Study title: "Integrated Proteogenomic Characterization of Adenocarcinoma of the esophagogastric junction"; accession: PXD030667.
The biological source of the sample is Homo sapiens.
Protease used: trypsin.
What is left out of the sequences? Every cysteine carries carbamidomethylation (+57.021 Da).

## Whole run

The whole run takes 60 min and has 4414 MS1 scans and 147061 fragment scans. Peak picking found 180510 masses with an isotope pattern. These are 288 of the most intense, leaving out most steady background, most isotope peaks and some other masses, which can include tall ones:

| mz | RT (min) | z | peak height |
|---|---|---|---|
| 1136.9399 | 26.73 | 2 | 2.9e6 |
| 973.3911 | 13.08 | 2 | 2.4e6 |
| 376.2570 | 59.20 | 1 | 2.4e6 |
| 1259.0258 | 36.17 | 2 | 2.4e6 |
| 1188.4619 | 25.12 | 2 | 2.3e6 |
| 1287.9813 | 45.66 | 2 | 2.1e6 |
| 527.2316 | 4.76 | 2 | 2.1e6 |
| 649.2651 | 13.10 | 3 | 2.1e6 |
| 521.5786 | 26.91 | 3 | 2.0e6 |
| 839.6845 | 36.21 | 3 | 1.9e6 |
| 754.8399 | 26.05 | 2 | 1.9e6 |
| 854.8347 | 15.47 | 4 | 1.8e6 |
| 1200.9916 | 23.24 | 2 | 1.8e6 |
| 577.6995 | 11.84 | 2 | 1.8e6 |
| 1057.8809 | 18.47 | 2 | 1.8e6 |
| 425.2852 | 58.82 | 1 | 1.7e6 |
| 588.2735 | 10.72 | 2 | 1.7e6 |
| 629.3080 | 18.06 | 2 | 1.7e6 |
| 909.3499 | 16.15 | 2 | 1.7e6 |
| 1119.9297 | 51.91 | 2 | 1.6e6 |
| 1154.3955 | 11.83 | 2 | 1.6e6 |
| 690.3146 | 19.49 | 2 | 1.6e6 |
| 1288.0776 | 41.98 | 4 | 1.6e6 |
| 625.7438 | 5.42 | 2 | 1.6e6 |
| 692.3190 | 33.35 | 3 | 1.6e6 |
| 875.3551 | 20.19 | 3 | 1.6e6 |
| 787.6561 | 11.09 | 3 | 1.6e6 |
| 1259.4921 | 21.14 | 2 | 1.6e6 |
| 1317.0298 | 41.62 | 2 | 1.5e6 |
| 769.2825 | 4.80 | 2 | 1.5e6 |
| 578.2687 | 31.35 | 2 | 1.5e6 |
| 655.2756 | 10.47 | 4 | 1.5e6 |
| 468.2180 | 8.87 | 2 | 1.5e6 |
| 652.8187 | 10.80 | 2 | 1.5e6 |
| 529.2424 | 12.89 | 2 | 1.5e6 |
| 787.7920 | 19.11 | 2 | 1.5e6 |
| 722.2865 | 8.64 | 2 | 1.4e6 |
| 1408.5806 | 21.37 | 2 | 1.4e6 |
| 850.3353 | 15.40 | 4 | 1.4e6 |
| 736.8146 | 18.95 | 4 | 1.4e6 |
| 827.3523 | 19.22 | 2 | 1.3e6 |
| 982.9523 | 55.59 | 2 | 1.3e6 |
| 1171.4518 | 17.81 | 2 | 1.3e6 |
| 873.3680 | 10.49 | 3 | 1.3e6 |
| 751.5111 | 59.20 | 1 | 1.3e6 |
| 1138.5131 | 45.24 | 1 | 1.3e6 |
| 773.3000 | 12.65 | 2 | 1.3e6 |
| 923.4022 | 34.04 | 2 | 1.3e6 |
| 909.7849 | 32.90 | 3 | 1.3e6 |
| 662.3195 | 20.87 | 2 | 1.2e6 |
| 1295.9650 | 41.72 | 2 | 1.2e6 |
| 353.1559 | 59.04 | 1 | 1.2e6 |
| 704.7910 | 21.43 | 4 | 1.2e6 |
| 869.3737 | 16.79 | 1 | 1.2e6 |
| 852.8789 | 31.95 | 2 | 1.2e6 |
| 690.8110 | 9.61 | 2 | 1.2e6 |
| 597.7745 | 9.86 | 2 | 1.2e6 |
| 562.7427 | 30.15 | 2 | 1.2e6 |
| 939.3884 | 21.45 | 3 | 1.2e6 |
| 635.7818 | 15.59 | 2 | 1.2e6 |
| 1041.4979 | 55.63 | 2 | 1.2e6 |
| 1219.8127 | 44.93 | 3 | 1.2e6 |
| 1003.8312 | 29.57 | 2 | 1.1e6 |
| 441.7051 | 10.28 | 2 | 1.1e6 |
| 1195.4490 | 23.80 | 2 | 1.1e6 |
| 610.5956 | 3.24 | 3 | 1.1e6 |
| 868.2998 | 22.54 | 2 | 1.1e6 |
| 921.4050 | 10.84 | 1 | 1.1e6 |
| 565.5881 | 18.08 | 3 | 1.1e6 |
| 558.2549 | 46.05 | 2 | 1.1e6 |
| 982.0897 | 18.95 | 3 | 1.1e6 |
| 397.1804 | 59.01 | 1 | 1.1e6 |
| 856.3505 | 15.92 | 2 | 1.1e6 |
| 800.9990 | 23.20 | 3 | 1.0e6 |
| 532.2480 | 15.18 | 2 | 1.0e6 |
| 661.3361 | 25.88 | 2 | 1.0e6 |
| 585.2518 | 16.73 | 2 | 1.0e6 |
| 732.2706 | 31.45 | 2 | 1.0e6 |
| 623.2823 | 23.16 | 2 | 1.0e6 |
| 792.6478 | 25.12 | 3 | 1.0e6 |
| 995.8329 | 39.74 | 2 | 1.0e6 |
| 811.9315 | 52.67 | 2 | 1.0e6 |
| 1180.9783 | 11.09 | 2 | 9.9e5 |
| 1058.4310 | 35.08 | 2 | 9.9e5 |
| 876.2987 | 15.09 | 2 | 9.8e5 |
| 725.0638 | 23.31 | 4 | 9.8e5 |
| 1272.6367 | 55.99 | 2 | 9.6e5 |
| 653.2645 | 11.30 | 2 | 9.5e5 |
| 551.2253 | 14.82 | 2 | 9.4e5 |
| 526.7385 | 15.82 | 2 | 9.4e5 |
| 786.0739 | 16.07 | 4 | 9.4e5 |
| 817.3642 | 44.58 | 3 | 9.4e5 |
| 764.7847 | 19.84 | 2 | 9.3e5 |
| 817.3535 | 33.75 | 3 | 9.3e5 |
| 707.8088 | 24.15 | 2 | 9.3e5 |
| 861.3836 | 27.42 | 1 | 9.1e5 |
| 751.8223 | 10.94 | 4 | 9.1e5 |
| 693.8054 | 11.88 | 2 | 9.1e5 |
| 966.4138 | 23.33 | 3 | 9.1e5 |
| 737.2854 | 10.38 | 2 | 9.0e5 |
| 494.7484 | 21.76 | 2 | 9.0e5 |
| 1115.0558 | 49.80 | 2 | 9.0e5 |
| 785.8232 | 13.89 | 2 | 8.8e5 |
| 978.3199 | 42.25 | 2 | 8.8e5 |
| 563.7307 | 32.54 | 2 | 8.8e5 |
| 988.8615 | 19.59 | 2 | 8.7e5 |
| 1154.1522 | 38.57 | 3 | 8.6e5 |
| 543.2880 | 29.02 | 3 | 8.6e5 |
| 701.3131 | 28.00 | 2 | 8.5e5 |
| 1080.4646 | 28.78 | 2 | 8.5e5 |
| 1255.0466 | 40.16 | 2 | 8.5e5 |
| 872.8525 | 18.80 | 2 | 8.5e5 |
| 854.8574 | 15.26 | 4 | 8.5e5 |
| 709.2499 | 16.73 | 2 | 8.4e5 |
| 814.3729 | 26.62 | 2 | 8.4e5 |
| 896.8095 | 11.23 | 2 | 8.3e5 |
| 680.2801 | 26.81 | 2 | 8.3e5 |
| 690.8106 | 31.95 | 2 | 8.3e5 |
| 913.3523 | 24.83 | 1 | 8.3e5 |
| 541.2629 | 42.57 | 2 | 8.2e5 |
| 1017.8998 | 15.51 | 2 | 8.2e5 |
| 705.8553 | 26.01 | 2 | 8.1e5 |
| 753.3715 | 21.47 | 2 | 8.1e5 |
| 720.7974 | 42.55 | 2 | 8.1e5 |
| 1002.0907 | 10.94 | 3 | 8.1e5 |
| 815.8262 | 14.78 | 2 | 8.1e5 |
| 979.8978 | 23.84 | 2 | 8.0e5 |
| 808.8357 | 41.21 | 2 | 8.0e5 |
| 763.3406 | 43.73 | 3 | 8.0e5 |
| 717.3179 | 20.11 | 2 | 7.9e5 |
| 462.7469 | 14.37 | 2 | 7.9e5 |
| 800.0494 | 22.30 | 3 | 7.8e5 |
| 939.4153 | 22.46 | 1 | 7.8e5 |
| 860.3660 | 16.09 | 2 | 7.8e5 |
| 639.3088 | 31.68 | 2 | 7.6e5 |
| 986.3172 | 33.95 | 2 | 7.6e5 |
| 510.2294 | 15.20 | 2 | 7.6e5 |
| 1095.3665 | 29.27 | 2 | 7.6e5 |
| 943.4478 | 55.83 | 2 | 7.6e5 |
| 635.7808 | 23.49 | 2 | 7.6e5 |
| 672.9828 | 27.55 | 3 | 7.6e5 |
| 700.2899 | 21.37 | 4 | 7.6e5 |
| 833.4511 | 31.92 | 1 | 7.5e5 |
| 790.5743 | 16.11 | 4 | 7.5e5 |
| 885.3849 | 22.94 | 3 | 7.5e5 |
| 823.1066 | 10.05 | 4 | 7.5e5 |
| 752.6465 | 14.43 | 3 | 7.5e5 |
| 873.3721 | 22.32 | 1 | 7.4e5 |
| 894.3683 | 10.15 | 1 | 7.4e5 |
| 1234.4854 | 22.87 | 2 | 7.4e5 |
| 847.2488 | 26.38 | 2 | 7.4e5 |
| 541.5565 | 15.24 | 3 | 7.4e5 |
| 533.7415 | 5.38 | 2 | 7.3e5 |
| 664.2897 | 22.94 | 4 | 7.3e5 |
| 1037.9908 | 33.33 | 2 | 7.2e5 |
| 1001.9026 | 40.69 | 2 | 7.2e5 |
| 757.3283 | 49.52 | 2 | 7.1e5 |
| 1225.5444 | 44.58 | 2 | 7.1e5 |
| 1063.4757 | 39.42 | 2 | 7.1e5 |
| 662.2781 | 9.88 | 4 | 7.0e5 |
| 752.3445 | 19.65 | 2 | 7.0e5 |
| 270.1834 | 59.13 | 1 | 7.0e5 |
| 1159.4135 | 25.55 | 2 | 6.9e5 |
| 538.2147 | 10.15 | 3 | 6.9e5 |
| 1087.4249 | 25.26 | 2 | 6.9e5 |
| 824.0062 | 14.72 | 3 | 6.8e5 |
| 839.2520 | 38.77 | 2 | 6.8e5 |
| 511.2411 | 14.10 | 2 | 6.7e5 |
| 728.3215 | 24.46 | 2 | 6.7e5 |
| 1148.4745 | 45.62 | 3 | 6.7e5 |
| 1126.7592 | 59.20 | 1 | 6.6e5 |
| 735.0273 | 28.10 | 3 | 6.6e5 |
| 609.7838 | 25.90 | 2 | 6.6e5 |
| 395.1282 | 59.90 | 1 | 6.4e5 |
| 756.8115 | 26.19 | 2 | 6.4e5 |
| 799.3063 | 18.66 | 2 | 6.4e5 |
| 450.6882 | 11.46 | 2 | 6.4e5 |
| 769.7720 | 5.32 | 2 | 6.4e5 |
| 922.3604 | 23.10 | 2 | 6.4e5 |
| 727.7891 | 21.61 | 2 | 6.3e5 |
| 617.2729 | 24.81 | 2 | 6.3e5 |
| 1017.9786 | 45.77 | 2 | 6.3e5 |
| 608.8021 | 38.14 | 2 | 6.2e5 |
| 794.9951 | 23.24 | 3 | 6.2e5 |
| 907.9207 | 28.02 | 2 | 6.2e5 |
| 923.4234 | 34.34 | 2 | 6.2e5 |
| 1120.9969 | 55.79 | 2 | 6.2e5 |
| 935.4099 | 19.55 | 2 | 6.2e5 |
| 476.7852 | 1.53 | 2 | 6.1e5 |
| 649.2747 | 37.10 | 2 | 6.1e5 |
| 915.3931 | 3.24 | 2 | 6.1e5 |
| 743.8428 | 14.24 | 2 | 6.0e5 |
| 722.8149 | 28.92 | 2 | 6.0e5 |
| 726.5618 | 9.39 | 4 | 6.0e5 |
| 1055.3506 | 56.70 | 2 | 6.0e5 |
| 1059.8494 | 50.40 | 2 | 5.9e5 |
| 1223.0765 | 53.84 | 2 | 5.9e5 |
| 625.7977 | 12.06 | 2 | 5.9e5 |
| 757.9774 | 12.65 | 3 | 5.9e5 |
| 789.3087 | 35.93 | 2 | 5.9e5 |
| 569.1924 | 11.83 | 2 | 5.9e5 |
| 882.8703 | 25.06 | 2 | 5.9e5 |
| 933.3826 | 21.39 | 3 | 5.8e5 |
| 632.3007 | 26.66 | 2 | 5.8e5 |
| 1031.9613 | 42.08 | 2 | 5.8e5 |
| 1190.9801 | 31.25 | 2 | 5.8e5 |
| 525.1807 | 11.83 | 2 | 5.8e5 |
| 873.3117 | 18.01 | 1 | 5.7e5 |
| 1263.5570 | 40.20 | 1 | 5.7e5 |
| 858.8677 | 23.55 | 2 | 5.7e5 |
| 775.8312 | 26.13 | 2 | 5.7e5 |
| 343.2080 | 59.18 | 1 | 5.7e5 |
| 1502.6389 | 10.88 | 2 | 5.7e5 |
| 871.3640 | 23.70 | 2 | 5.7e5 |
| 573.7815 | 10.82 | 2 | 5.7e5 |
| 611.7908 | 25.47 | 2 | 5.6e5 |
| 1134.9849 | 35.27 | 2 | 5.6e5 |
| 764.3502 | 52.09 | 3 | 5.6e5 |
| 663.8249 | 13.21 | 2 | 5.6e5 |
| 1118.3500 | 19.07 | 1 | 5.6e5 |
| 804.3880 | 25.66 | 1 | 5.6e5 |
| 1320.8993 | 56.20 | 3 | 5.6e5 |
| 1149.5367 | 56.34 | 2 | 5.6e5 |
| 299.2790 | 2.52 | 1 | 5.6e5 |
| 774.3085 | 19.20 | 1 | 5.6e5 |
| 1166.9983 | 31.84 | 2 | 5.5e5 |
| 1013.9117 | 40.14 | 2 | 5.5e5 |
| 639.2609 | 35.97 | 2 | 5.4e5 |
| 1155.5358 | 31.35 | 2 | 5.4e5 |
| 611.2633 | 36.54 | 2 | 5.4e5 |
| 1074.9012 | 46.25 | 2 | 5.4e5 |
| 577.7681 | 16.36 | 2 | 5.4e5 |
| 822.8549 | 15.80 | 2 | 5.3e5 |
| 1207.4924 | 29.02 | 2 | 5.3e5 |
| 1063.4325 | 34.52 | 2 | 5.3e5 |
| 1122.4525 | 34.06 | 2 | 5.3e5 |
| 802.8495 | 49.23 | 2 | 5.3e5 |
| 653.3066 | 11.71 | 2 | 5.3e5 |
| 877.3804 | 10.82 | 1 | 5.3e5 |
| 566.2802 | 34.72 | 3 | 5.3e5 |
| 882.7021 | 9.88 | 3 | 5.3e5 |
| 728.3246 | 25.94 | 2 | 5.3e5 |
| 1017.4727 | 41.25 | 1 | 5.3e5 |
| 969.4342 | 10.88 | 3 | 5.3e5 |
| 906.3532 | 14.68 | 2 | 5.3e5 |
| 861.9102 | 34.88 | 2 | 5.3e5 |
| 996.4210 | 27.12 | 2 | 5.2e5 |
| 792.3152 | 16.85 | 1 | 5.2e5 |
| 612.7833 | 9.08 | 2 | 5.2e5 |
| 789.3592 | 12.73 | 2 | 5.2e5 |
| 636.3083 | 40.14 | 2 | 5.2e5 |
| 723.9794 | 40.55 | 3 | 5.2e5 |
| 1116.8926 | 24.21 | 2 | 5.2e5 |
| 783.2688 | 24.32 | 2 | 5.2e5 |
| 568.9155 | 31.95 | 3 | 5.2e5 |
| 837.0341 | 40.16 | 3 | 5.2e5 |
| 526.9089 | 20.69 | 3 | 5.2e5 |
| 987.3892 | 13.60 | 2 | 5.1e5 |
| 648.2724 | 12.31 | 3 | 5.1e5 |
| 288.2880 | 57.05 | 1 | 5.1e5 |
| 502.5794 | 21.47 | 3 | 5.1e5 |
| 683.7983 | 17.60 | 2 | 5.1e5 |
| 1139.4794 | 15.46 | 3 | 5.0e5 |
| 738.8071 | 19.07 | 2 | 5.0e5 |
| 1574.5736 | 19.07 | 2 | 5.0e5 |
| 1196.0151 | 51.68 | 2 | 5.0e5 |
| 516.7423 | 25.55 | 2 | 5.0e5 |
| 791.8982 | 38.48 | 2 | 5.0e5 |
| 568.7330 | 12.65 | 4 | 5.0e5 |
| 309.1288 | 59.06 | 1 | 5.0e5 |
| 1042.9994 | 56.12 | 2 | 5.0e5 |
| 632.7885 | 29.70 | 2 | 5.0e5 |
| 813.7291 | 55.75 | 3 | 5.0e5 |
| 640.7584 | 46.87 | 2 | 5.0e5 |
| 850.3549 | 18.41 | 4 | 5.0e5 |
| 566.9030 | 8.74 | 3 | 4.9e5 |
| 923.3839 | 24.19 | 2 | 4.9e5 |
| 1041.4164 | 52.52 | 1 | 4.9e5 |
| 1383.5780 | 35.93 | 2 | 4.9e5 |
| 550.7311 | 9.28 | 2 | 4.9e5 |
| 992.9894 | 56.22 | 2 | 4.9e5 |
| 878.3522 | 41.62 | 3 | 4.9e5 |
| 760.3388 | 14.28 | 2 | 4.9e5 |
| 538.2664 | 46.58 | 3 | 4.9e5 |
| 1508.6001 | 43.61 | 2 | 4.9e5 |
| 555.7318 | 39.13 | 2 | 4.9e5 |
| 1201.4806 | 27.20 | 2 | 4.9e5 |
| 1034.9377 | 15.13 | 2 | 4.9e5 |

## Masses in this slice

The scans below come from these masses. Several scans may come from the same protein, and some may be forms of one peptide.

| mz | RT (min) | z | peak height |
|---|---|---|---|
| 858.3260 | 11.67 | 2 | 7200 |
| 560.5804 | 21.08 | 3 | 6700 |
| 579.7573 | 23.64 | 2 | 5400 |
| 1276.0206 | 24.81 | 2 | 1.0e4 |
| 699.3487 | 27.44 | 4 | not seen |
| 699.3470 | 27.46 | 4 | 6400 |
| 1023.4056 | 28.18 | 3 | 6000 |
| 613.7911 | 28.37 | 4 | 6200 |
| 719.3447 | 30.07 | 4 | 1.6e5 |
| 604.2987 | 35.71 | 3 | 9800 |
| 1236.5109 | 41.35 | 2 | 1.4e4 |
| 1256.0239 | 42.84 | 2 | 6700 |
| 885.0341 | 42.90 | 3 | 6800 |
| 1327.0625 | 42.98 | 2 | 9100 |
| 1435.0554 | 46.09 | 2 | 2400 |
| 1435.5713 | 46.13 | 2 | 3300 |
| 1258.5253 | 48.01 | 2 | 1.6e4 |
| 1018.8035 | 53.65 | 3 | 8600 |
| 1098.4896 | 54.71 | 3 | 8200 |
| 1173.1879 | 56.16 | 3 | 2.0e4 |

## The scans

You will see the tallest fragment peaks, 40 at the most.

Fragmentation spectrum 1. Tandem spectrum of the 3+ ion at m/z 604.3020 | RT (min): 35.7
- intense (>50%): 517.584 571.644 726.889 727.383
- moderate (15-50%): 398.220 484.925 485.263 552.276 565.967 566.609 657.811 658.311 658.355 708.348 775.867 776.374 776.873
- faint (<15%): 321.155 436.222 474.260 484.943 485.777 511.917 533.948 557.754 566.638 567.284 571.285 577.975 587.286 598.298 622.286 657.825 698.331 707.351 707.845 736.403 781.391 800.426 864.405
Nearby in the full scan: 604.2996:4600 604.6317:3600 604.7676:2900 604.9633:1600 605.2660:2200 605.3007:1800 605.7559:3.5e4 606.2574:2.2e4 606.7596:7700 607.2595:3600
Best candidate: LFHVRPVT[Phospho]QTDVYR
Probability correct: 65%
Also possible: LFHVRPVTQT[Phospho]DVYR (confidence 35%)
Localization is not certain.
From: Rho-associated protein kinase 2 (ROCK2, O75116)
Fragment matches (first sequence):
ion	m/z
y2-NH3+	321.155
b3+	398.220
y12+++	517.584
y4+	552.276
y13+++	566.609
b9-NH3++	571.285
precursor-H3PO4+++	571.644
precursor-H2O+++	598.298
y10++	657.811
y10++ M+1	658.311
y11-H3PO4++	658.355
y11-H2O++	698.331
y11++	707.351
y12-H3PO4++	726.889
y12++	775.867
y12++ M+1	776.374
y12++ M+2	776.873
y6+	781.391
y13-H3PO4++	800.426
y7-H3PO4+	864.405

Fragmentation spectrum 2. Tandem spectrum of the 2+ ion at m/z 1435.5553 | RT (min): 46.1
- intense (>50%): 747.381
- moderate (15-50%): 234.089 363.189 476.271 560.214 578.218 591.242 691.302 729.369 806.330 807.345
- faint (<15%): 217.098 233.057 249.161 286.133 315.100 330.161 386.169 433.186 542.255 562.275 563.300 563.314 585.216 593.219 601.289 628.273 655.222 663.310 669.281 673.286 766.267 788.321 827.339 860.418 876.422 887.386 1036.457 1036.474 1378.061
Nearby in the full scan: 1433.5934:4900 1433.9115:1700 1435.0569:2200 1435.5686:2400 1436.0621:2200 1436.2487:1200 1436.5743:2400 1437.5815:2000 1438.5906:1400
Best candidate: SQCTTLDVEESS[Phospho]WDDCEPSSLDTK picked at isotope +1
Probability correct: 50%
Also possible: SQCTTLDVEES[Phospho]SWDDCEPSSLDTK picked at isotope +1 (confidence 40%)
Localization is not certain.
From: Protein-associating with the carboxyl-terminal domain of ezrin (SCYL3, Q8IZE3)
Fragment matches (first sequence):
ion	m/z
y3+	363.189
y4+	476.271
b5-H2O+	560.214
y5+	563.300
b5+	578.218
a6+	663.310
b6-H2O+	673.286
b6+	691.302
y7-H2O+	729.369
y7+	747.381
b7-H2O+	788.321
b7+	806.330
y8+	876.422
b8-H2O+	887.386
y9+	1036.457

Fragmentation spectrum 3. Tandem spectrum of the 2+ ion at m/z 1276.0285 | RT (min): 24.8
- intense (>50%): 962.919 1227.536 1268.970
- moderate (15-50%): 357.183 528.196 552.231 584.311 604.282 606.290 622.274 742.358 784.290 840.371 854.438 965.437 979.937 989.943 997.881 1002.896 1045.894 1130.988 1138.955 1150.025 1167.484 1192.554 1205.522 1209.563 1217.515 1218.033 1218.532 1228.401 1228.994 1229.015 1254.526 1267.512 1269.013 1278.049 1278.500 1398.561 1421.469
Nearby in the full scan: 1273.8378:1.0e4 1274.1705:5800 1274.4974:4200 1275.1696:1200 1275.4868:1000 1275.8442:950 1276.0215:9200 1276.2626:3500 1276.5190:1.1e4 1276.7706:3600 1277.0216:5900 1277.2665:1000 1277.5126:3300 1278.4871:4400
Best candidate: SSTPSS[Phospho]PTGTSSSDSGGHHIGWGER
Probability correct: 25%
Also possible: S[Phospho]STPSSPTGTSSSDSGGHHIGWGER (confidence 10%); SS[Phospho]TPSSPTGTSSSDSGGHHIGWGER (confidence 5%); SSTPS[Phospho]SPTGTSSSDSGGHHIGWGER (confidence 5%); other (confidence 55%)
Localization is not certain.
From: Phosphorylase b kinase regulatory subunit alpha, liver isoform (PHKA2, P46019), if the peptide is right
Fragment matches (first sequence):
ion	m/z
y5+	604.282
y19++	962.919
b21++	1002.896
y11+	1192.554
precursor-NH3++	1267.512

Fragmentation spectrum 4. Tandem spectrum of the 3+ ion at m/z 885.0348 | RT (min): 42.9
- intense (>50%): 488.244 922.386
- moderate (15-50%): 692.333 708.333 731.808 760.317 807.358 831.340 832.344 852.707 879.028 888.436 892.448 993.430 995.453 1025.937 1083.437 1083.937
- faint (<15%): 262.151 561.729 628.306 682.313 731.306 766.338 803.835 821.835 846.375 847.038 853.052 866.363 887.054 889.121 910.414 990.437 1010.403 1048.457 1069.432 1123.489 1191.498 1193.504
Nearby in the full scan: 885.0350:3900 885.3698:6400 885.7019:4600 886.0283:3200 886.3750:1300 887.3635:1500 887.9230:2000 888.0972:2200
Best candidate: HIGLDS[Phospho]SSIGSGPGDAEADDGFPESR
Probability correct: 40%
Also possible: HIGLDSS[Phospho]SIGSGPGDAEADDGFPESR (confidence 40%); HIGLDSSS[Phospho]IGSGPGDAEADDGFPESR (confidence 10%)
Localization is not certain.
From: Rho-associated protein kinase 2 (ROCK2, O75116)
Fragment matches (first sequence):
ion	m/z
y2+	262.151
y4+	488.244
y10++	561.729
y6+	692.333
y14++	731.808
y15++	760.317
b16++	766.338
y16++	803.835
y7+	807.358
b17-H2O++	821.835
y17++	832.344
b18++	866.363
precursor-H2O+++	879.028
b9-H3PO4+	892.448
y8+	922.386
b9+	990.437
y9+	993.430
b22++	1083.437
b22++ M+1	1083.937
b12+	1191.498
y11+	1193.504

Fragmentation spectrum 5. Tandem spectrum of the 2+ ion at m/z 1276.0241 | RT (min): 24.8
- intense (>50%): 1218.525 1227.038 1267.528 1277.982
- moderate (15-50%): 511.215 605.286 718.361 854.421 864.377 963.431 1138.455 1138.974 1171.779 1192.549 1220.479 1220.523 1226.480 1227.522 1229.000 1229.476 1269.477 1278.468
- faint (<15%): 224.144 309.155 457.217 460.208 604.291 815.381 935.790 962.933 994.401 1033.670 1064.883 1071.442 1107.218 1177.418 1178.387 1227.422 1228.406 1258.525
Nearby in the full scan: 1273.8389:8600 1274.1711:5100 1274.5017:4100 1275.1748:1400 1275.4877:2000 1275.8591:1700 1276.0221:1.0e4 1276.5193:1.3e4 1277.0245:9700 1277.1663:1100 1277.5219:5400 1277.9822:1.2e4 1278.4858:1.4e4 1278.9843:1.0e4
Best candidate: SSTPSS[Phospho]PTGTSSSDSGGHHIGWGER
Probability correct: 55%
Also possible: S[Phospho]STPSSPTGTSSSDSGGHHIGWGER (confidence 10%); other (confidence 35%)
Localization is not certain.
From: Phosphorylase b kinase regulatory subunit alpha, liver isoform (PHKA2, P46019), if the peptide is right
Fragment matches (first sequence):
ion	m/z
b5+	460.208
y5+	604.291
y7+	854.421
y19++	962.933
y19++ M+1	963.431
y22++	1138.455
y11+	1192.549
b13-H2O+	1226.480
precursor-H3PO4++	1227.038
precursor-NH3++	1267.528

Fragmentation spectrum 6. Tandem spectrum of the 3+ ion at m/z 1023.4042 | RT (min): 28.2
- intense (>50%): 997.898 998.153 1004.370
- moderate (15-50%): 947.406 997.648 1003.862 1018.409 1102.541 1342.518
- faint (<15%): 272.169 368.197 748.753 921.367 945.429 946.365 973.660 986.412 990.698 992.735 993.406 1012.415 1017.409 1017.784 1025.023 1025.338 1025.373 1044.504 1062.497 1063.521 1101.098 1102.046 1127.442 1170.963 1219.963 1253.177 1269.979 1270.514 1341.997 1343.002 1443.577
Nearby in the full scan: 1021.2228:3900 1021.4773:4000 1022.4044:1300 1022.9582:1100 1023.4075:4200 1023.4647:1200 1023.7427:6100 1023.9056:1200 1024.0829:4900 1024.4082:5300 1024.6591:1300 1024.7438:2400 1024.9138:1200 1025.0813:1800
Best candidate: ANSIGSTSASSVPNTDDEDSDY[Phospho]HQEAYK
Probability correct: 30%
Also possible: ANSIGSTSASSVPNTDDEDSDYHQEAY[Phospho]K (confidence 25%); other (confidence 45%)
Localization is not certain.
From: Max-like protein X (MLX, Q9UH92), if the peptide is right
Fragment matches (first sequence):
ion	m/z
b4-H2O+	368.197
b11-H2O+	945.429
y16++	1003.862
y16++ M+1	1004.370
precursor-H2O+++	1017.409
y7+	1018.409
b12-H2O+	1044.504
b12+	1062.497
y22++	1269.979
y24++	1341.997

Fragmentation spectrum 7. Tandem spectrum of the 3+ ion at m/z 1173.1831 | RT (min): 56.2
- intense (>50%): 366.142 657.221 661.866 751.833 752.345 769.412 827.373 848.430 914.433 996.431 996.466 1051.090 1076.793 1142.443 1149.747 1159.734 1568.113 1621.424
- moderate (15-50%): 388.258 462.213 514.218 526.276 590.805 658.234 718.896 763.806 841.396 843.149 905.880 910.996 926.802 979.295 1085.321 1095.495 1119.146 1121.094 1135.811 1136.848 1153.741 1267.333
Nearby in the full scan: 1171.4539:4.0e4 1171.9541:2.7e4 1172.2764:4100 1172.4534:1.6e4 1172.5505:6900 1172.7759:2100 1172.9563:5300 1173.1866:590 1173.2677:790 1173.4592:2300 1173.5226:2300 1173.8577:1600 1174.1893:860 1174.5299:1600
Best candidate: no peptide assigned

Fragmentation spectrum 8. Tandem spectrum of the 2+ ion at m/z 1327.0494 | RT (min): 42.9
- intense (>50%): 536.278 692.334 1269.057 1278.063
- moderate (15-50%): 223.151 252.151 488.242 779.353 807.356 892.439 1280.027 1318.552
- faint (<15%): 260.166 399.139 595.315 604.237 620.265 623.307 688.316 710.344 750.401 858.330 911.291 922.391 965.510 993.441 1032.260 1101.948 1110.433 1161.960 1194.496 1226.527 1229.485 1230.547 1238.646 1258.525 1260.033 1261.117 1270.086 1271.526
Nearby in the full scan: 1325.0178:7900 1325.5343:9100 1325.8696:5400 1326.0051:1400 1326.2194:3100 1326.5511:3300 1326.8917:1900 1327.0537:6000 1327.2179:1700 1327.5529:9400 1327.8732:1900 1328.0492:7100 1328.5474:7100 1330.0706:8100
Best candidate: HIGLDSSS[Phospho]IGSGPGDAEADDGFPESR
Probability correct: 55%
Also possible: HIGLDSSSIGS[Phospho]GPGDAEADDGFPESR (confidence 30%); other (confidence 15%)
Localization is not certain.
From: Rho-associated protein kinase 2 (ROCK2, O75116)
Fragment matches (first sequence):
ion	m/z
a2+	223.151
y4+	488.242
b5+	536.278
a6+	595.315
b6+	623.307
y6+	692.334
b7+	710.344
b8-H3PO4+	779.353
y7+	807.356
b9-H3PO4+	892.439
y8+	922.391
y9+	993.441
y25++	1258.525
precursor-H3PO4++	1278.063
precursor-NH3++	1318.552

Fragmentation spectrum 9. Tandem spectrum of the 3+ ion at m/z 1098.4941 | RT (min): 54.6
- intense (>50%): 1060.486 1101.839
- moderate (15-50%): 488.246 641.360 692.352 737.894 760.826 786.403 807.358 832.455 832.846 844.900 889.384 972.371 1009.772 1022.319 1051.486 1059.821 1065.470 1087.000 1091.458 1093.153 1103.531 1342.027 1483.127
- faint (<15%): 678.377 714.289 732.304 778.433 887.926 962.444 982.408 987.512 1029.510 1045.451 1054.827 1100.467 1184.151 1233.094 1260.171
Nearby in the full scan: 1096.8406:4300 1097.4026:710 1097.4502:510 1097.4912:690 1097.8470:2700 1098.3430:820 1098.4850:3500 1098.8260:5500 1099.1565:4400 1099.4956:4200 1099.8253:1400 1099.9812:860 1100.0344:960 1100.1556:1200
Best candidate: S[Phospho]QLQALHIGLDSSSIGSGPGDAEADDGFPESR
Probability correct: 20%
Also possible: SQLQALHIGLDSSSIGS[Phospho]GPGDAEADDGFPESR (confidence 10%); SQLQALHIGLDS[Phospho]SSIGSGPGDAEADDGFPESR (confidence 10%); SQLQALHIGLDSSS[Phospho]IGSGPGDAEADDGFPESR (confidence 10%); other (confidence 50%)
Localization is not certain.
From: Rho-associated protein kinase 2 (ROCK2, O75116), if the peptide is right
Fragment matches (first sequence):
ion	m/z
y4+	488.246
y7+	807.358
b17++	887.926
y29+++	962.444

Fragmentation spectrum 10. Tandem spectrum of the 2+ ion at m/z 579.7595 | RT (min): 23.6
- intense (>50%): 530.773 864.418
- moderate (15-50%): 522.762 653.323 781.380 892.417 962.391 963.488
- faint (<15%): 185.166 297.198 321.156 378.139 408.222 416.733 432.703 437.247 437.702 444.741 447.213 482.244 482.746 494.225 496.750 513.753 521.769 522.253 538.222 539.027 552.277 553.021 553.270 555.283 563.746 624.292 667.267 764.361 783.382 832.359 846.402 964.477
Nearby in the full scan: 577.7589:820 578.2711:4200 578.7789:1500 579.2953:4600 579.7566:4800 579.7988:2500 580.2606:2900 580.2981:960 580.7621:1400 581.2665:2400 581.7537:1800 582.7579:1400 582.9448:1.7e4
Best candidate: PVT[Phospho]QTDVYR
Probability correct: 99%
From: Rho-associated protein kinase 2 (ROCK2, O75116)
Fragment matches:
ion	m/z
y2-NH3+	321.156
b3+	378.139
b4-H3PO4+	408.222
y3+	437.247
y8-H3PO4++	482.244
precursor-H3PO4++	530.773
y4+	552.277
b6-H3PO4+	624.292
y5+	653.323
y6-NH3+	764.361
y6+	781.380
y7-H3PO4+	864.418
y7+	962.391
y8-H3PO4+	963.488

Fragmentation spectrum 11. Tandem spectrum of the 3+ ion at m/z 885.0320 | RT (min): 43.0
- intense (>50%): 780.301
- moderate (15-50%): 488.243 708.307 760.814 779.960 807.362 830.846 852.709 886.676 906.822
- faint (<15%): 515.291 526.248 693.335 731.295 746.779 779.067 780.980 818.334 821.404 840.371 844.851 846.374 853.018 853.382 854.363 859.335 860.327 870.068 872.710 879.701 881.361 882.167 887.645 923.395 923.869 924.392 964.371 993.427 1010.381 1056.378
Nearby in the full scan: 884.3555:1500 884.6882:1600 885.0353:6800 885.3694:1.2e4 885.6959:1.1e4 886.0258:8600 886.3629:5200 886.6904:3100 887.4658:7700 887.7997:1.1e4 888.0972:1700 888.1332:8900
Best candidate: HIGLDSSS[Phospho]IGSGPGDAEADDGFPESR
Probability correct: 25%
Also possible: HIGLDS[Phospho]SSIGSGPGDAEADDGFPESR (confidence 20%); HIGLDSS[Phospho]SIGSGPGDAEADDGFPESR (confidence 10%); HIGLDSSSIGS[Phospho]GPGDAEADDGFPESR (confidence 5%); other (confidence 40%)
Localization is not certain.
From: Rho-associated protein kinase 2 (ROCK2, O75116), if the peptide is right
Fragment matches (first sequence):
ion	m/z
y4+	488.243
y7+	807.362
b17++	830.846
b8-H2O+	859.335
y19-H3PO4++	923.395
b19++	923.869
y9+	993.427

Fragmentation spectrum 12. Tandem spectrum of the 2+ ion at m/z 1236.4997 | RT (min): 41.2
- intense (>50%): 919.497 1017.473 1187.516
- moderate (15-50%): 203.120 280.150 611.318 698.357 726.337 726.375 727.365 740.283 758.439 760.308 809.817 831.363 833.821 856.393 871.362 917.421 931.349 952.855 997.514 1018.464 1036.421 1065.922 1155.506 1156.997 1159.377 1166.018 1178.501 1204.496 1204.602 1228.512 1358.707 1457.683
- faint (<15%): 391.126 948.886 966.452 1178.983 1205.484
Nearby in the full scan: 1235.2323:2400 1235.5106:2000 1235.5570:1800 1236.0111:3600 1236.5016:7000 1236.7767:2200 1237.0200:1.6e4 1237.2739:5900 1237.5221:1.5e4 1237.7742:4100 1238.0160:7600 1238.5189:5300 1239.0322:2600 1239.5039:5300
Best candidate: no confident match

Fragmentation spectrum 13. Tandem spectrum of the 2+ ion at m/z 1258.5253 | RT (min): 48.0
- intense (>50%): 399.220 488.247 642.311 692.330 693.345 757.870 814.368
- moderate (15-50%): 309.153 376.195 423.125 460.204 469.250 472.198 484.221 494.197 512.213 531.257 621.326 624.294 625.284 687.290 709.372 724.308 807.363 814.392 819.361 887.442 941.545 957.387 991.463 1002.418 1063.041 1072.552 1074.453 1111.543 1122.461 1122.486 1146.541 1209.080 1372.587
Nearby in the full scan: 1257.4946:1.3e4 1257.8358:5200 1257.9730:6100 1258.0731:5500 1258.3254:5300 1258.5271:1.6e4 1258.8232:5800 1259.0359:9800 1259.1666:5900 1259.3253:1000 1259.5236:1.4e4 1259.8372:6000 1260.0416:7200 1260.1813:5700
Best candidate: IGLDSSS[Phospho]IGSGPGDAEADDGFPESR
Probability correct: 35%
Also possible: IGLDSSSIGS[Phospho]GPGDAEADDGFPESR (confidence 30%); IGLDSS[Phospho]SIGSGPGDAEADDGFPESR (confidence 20%); IGLDS[Phospho]SSIGSGPGDAEADDGFPESR (confidence 10%)
Localization is not certain.
From: Rho-associated protein kinase 2 (ROCK2, O75116)
Fragment matches (first sequence):
ion	m/z
b4+	399.220
y4+	488.247
y6+	692.330
y7+	807.363
y10+	1122.461

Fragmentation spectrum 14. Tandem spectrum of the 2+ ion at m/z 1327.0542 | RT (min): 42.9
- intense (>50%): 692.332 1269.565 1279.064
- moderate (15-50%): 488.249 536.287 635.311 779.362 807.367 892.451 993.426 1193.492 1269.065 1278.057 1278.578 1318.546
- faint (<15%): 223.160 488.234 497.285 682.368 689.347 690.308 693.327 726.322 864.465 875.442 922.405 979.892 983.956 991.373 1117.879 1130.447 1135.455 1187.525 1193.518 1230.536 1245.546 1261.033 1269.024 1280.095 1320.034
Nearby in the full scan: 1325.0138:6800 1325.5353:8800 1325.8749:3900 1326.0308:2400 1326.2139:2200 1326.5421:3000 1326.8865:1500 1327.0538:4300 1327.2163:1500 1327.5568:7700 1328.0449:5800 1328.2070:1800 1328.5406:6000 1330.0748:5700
Best candidate: HIGLDSSSIGS[Phospho]GPGDAEADDGFPESR
Probability correct: 35%
Also possible: HIGLDSSS[Phospho]IGSGPGDAEADDGFPESR (confidence 30%); HIGLDSS[Phospho]SIGSGPGDAEADDGFPESR (confidence 10%); HIGLDS[Phospho]SSIGSGPGDAEADDGFPESR (confidence 10%)
Localization is not certain.
From: Rho-associated protein kinase 2 (ROCK2, O75116)
Fragment matches (first sequence):
ion	m/z
a2+	223.160
y4+	488.249
b5+	536.287
y5+	635.311
y6+	692.332
b8-H2O+	779.362
y7+	807.367
b9-H2O+	892.451
y8+	922.405
y9+	993.426
y24-NH3++	1193.492
y11+	1193.518
precursor-H3PO4++	1278.057
precursor-NH3++	1318.546

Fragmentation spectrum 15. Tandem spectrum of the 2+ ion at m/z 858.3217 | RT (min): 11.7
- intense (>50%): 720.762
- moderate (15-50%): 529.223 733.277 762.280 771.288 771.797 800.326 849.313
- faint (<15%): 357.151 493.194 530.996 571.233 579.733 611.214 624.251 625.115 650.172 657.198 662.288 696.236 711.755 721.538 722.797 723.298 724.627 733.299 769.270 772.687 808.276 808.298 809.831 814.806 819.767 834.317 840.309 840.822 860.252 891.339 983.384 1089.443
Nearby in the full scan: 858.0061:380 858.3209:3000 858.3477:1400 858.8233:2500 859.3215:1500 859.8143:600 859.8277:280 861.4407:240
Best candidate: SSTPSS[Phospho]PTGTSSSDSGGH
Probability correct: 90%
From: Phosphorylase b kinase regulatory subunit alpha, liver isoform (PHKA2, P46019)
Fragment matches:
ion	m/z
y4+	357.151
b6-H3PO4+	529.223
y13-H3PO4++	579.733
y15-H2O++	711.755
y15++	720.762
y8+	733.277
y16-H2O++	762.280
y16++	771.288
y17++	814.806
y9+	834.317
precursor-H2O++	849.313
y10+	891.339
b10+	983.384
y12+	1089.443

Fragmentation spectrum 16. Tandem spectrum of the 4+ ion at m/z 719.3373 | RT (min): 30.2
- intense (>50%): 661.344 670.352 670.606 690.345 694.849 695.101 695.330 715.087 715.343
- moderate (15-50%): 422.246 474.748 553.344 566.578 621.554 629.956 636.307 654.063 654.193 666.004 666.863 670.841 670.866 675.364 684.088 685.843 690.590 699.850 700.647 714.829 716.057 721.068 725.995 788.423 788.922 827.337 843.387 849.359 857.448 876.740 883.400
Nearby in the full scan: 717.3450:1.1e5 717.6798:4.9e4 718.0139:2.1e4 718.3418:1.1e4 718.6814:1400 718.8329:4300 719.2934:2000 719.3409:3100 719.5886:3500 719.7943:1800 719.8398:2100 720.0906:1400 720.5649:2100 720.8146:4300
Best candidate: SVRPIHS[Phospho]STSS[Phospho]PTISIHEVGHTGVTK
Probability correct: 10%
Also possible: SVRPIHSSTS[Phospho]S[Phospho]PTISIHEVGHTGVTK (confidence 10%); SVRPIHSS[Phospho]TSS[Phospho]PTISIHEVGHTGVTK (confidence 10%); other (confidence 70%)
Localization is not certain.
From: Phosphorylase b kinase regulatory subunit alpha, liver isoform (PHKA2, P46019), if the peptide is right
Fragment matches (first sequence):
ion	m/z
b4-H2O+	422.246
b5+	553.344
b15+++	566.578
precursor-H3PO4++++	694.849
precursor-H3PO4++++ M+1	695.101
precursor-NH3++++	715.087
precursor-NH3++++ M+1	715.343
b19+++	725.995
y15++	788.423
y15++ M+1	788.922
b15++	849.359

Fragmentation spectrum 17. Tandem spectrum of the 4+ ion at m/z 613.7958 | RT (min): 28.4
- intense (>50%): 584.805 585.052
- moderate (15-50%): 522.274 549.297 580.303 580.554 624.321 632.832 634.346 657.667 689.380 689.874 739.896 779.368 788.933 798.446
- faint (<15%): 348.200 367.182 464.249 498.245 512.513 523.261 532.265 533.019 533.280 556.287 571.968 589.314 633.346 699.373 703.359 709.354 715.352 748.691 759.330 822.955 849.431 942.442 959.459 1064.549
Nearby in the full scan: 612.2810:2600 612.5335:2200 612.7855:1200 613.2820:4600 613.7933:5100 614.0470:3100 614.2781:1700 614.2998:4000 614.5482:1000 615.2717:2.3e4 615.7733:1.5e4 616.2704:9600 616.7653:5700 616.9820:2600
Best candidate: PIHSSTSS[Phospho]PTISIHEVGHTGVTK
Probability correct: 45%
Also possible: PIHSSTS[Phospho]SPTISIHEVGHTGVTK (confidence 20%); PIHS[Phospho]STSSPTISIHEVGHTGVTK (confidence 10%); PIHSS[Phospho]TSSPTISIHEVGHTGVTK (confidence 10%)
Localization is not certain.
From: Phosphorylase b kinase regulatory subunit alpha, liver isoform (PHKA2, P46019)
Fragment matches (first sequence):
ion	m/z
b3+	348.200
y9++	464.249
b5+	522.274
y11++	589.314
y12-NH3++	624.321
y12++	632.832
y13++	689.380
y7+	699.373
y14++	739.896
b8-H3PO4+	779.368
y8+	798.446
y16-H3PO4++	822.955
y10+	1064.549

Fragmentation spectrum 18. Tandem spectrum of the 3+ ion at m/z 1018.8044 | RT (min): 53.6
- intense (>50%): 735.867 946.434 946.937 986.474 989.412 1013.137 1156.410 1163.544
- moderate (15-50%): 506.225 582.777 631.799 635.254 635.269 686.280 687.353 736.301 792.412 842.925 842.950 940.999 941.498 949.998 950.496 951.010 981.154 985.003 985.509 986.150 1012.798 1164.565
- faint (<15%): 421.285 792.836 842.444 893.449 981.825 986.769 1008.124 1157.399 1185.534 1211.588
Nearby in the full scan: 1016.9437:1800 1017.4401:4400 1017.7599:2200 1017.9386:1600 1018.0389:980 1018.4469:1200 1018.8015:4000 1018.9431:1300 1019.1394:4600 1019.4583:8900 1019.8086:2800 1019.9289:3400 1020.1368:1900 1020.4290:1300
Best candidate: AHLDHIPDYTPPLLTTIS[Phospho]PEQESDER
Probability correct: 90%
From: CLK4-associating serine/arginine rich protein (CLASRP, Q8N2M8)
Fragment matches:
ion	m/z
y4+	506.225
y10++	635.254
y5+	635.269
b6+	687.353
b13++	735.867
y12++	736.301
b14++	792.412
y13++	792.836
b15++	842.950
b16++	893.449
b17-H2O++	940.999
b17-H2O++ M+1	941.498
y16++	946.434
y16++ M+1	946.937
b17++	949.998
b17++ M+1	950.496
precursor-H3PO4+++	986.150
y8+	989.412
precursor-H2O+++	1012.798
precursor-NH3+++	1013.137
y9+	1156.410
b10+	1163.544

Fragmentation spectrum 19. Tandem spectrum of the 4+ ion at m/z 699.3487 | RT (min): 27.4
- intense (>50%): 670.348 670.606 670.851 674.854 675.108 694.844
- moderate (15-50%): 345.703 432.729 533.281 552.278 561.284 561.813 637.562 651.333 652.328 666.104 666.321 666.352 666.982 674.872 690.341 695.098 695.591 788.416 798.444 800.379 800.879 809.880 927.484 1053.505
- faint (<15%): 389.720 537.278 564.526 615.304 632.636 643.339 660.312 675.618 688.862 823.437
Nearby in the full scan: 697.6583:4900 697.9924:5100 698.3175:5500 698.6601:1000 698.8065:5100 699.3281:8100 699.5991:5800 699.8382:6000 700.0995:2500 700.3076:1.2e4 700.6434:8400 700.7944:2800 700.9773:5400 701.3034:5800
Best candidate: SVRPIHSSTSS[Phospho]PTISIHEVGHTGVTK
Probability correct: 35%
Also possible: SVRPIHSSTS[Phospho]SPTISIHEVGHTGVTK (confidence 5%); SVRPIHS[Phospho]STSSPTISIHEVGHTGVTK (confidence 5%); SVRPIHSS[Phospho]TSSPTISIHEVGHTGVTK (confidence 5%); other (confidence 50%)
Localization is not certain.
From: Phosphorylase b kinase regulatory subunit alpha, liver isoform (PHKA2, P46019), if the peptide is right
Fragment matches (first sequence):
ion	m/z
b6++	345.703
b8++	432.729
b11-H3PO4++	561.284
b18+++	666.321
precursor-H3PO4++++	674.854
precursor-H3PO4++++ M+1	675.108
precursor-H2O++++	694.844
precursor-NH3++++	695.098
y15++	788.416
y8+	798.444
b15-H2O++	800.379
b15-NH3++	800.879
y9+	927.484

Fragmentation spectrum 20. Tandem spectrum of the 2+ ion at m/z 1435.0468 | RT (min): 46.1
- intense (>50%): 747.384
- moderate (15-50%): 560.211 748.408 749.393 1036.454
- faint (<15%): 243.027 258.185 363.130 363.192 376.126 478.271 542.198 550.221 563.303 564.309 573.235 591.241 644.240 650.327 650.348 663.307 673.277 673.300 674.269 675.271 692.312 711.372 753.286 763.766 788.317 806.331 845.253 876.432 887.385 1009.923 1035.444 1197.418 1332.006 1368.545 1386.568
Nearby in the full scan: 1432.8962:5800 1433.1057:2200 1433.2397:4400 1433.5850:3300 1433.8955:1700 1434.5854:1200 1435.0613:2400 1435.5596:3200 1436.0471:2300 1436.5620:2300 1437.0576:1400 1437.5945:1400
Best candidate: SQCTTLDVEESS[Phospho]WDDCEPSSLDTK
Probability correct: 50%
Also possible: SQCTTLDVEES[Phospho]SWDDCEPSSLDTK (confidence 35%); other (confidence 15%)
Localization is not certain.
From: Protein-associating with the carboxyl-terminal domain of ezrin (SCYL3, Q8IZE3)
Fragment matches (first sequence):
ion	m/z
internal CTT	363.130
y3+	363.192
b3+	376.126
b5-H2O+	560.211
y5+	563.303
y6+	650.327
b6-H2O+	673.300
b6-NH3+	674.269
y7+	747.384
b7-H2O+	788.317
b7+	806.331
y8+	876.432
b8-H2O+	887.385
y9+	1036.454

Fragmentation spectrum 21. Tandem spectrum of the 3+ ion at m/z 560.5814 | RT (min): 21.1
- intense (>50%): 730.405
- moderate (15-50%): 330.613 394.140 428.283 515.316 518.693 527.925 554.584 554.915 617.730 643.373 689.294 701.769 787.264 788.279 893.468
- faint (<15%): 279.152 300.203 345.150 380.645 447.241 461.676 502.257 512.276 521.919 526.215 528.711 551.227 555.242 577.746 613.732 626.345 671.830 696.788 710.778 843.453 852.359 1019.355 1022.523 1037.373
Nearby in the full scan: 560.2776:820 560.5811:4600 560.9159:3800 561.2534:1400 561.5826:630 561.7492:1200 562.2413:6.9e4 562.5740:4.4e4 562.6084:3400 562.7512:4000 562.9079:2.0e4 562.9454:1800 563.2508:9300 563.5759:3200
Best candidate: [Gln->pyro-Glu]-QKS[Phospho]DHGAYSQSPAIK
Probability correct: 99%
From: DDB1- and CUL4-associated factor 1 (DCAF1, Q9Y4B6)
Fragment matches:
ion	m/z
b7-H3PO4++	345.150
b7++	394.140
y4+	428.283
y8++	447.241
y10-H2O++	502.257
y5+	515.316
precursor-H3PO4+++	527.925
precursor-H2O+++	554.584
precursor-H2O+++ M+1	554.915
b11-H3PO4++	577.746
b11-H2O++	617.730
y6-NH3+	626.345
y6+	643.373
b7-H3PO4+	689.294
b13-H2O++	701.769
b13++	710.778
y7+	730.405
b7+	787.264
b8-H3PO4+	852.359
y8+	893.468
b9-H2O+	1019.355
b9+	1037.373

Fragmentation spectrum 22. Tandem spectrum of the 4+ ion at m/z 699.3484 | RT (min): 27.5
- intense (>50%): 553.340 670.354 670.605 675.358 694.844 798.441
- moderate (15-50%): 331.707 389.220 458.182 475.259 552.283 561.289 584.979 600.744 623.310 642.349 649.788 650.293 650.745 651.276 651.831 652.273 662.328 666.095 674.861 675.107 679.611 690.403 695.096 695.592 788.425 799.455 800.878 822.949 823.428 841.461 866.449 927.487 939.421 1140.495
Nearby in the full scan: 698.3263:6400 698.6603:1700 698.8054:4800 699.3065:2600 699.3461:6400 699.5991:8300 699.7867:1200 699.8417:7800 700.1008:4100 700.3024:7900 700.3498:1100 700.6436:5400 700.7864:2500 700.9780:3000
Best candidate: SVRPIHSSTSS[Phospho]PTISIHEVGHTGVTK
Probability correct: 75%
Also possible: SVRPIHSSTS[Phospho]SPTISIHEVGHTGVTK (confidence 10%); other (confidence 15%)
Localization is not certain.
From: Phosphorylase b kinase regulatory subunit alpha, liver isoform (PHKA2, P46019), if the peptide is right
Fragment matches (first sequence):
ion	m/z
b7++	389.220
b5+	553.340
b11-H3PO4++	561.289
b17+++	623.310
y6+	642.349
b12-H2O++	649.788
b12-NH3++	650.293
precursor-H3PO4++++	674.861
precursor-H3PO4++++ M+1	675.107
precursor-H3PO4++++ M+2	675.358
b6+	690.403
precursor-H2O++++	694.844
precursor-NH3++++	695.096
y15++	788.425
y8+	798.441
b15-NH3++	800.878
y17-H3PO4++	866.449
y9+	927.487

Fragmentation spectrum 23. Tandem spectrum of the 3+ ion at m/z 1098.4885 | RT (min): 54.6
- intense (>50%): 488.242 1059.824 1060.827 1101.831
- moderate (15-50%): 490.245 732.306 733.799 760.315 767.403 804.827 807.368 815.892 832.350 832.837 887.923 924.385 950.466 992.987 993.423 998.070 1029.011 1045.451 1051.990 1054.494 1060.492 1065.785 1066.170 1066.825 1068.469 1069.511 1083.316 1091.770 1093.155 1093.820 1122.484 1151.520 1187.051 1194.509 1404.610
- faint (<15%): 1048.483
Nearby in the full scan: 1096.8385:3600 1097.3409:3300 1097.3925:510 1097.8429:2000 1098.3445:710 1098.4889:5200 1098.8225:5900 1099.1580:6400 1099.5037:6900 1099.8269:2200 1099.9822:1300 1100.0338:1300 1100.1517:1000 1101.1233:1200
Best candidate: S[Phospho]QLQALHIGLDSSSIGSGPGDAEADDGFPESR
Probability correct: 50%
Also possible: other (confidence 50%)
From: Rho-associated protein kinase 2 (ROCK2, O75116), if the peptide is right
Fragment matches:
ion	m/z
y4+	488.242
y15++	760.315
y7+	807.368
b15++	815.892
y17++	832.350
b17++	887.923
y9+	993.423
y10+	1122.484

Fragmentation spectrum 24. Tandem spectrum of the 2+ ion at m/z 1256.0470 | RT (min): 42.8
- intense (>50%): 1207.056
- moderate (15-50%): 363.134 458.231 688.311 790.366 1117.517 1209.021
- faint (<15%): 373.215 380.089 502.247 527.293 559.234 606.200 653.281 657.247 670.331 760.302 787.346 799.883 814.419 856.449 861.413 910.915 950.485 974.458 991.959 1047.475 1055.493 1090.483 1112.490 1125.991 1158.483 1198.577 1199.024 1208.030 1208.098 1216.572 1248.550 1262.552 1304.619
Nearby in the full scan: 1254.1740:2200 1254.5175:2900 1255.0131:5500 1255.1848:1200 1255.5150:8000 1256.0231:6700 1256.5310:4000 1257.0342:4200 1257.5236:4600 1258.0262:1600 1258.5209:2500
Best candidate: RFS[Phospho]ADEQFFSVGQAASSSAHSSK
Probability correct: 60%
Also possible: RFSADEQFFS[Phospho]VGQAASSSAHSSK (confidence 25%)
Localization is not certain.
From: Phosphorylase b kinase regulatory subunit alpha, liver isoform (PHKA2, P46019)
Fragment matches (first sequence):
ion	m/z
y4+	458.231
b5+	657.247
b6-H3PO4+	688.311
y8+	790.366
y9+	861.413
y21-H3PO4++	1055.493
b21-H3PO4++	1090.483
y12+	1117.517
y13-H2O+	1198.577
precursor-H3PO4++	1207.056
y13+	1216.572

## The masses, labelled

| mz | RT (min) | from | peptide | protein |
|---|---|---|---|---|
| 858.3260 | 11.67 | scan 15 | SSTPSS[Phospho]PTGTSSSDSGGH | PHKA2 |
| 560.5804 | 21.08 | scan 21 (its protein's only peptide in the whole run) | [Gln->pyro-Glu]-QKS[Phospho]DHGAYSQSPAIK | DCAF1 (rests on one peptide) |
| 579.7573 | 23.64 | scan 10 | PVT[Phospho]QTDVYR | ROCK2 |
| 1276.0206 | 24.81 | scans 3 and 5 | SSTPSS[Phospho]PTGTSSSDSGGHHIGWGER (uncertain) | PHKA2, if the peptide is right |
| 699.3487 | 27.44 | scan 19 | SVRPIHSSTSS[Phospho]PTISIHEVGHTGVTK (only a guess) | PHKA2, if the peptide is right |
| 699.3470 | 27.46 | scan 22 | SVRPIHSSTSS[Phospho]PTISIHEVGHTGVTK (uncertain) | PHKA2, if the peptide is right |
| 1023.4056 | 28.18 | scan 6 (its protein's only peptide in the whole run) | ANSIGSTSASSVPNTDDEDSDY[Phospho]HQEAYK (only a guess) | MLX, if the peptide is right (rests on one peptide) |
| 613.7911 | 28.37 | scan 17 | PIHSSTSS[Phospho]PTISIHEVGHTGVTK (site uncertain) | PHKA2 |
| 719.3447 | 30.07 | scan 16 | SVRPIHS[Phospho]STSS[Phospho]PTISIHEVGHTGVTK (only a guess) | PHKA2, if the peptide is right |
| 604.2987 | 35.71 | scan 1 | LFHVRPVT[Phospho]QTDVYR (site uncertain) | ROCK2 |
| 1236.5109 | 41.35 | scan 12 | unassigned | - |
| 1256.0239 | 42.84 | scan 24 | RFS[Phospho]ADEQFFSVGQAASSSAHSSK (site uncertain) | PHKA2 |
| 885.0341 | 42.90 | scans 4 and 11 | HIGLDS[Phospho]SSIGSGPGDAEADDGFPESR (site uncertain) | ROCK2 |
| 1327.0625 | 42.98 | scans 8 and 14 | HIGLDSSS[Phospho]IGSGPGDAEADDGFPESR (site uncertain) | ROCK2 |
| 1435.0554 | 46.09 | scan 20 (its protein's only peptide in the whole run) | SQCTTLDVEESS[Phospho]WDDCEPSSLDTK (site uncertain) | SCYL3 (rests on one peptide) |
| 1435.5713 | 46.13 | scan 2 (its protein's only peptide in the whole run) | SQCTTLDVEESS[Phospho]WDDCEPSSLDTK picked at isotope +1 (site uncertain) | SCYL3 (rests on one peptide) |
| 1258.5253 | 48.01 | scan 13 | IGLDSSS[Phospho]IGSGPGDAEADDGFPESR (site uncertain) | ROCK2 |
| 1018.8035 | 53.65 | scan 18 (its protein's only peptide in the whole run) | AHLDHIPDYTPPLLTTIS[Phospho]PEQESDER | CLASRP (rests on one peptide) |
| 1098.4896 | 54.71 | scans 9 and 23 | S[Phospho]QLQALHIGLDSSSIGSGPGDAEADDGFPESR (only a guess) | ROCK2, if the peptide is right |
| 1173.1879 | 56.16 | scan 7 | unassigned | - |

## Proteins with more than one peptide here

- Scans 1, 4, 8, 10, 13 and 14: 4 peptides of Rho-associated protein kinase 2 (ROCK2, O75116). These scans cover residues 1127-1152 and 1205-1218 of its 1388 residues. Scans 9, 11 and 23 may belong here too.
- Scans 15, 17 and 24: 3 peptides of Phosphorylase b kinase regulatory subunit alpha, liver isoform (PHKA2, P46019). These scans cover residues 972-994, 1013-1035 and 1039-1056 of its 1235 residues. Scans 3, 5, 16, 19 and 22 may belong here too.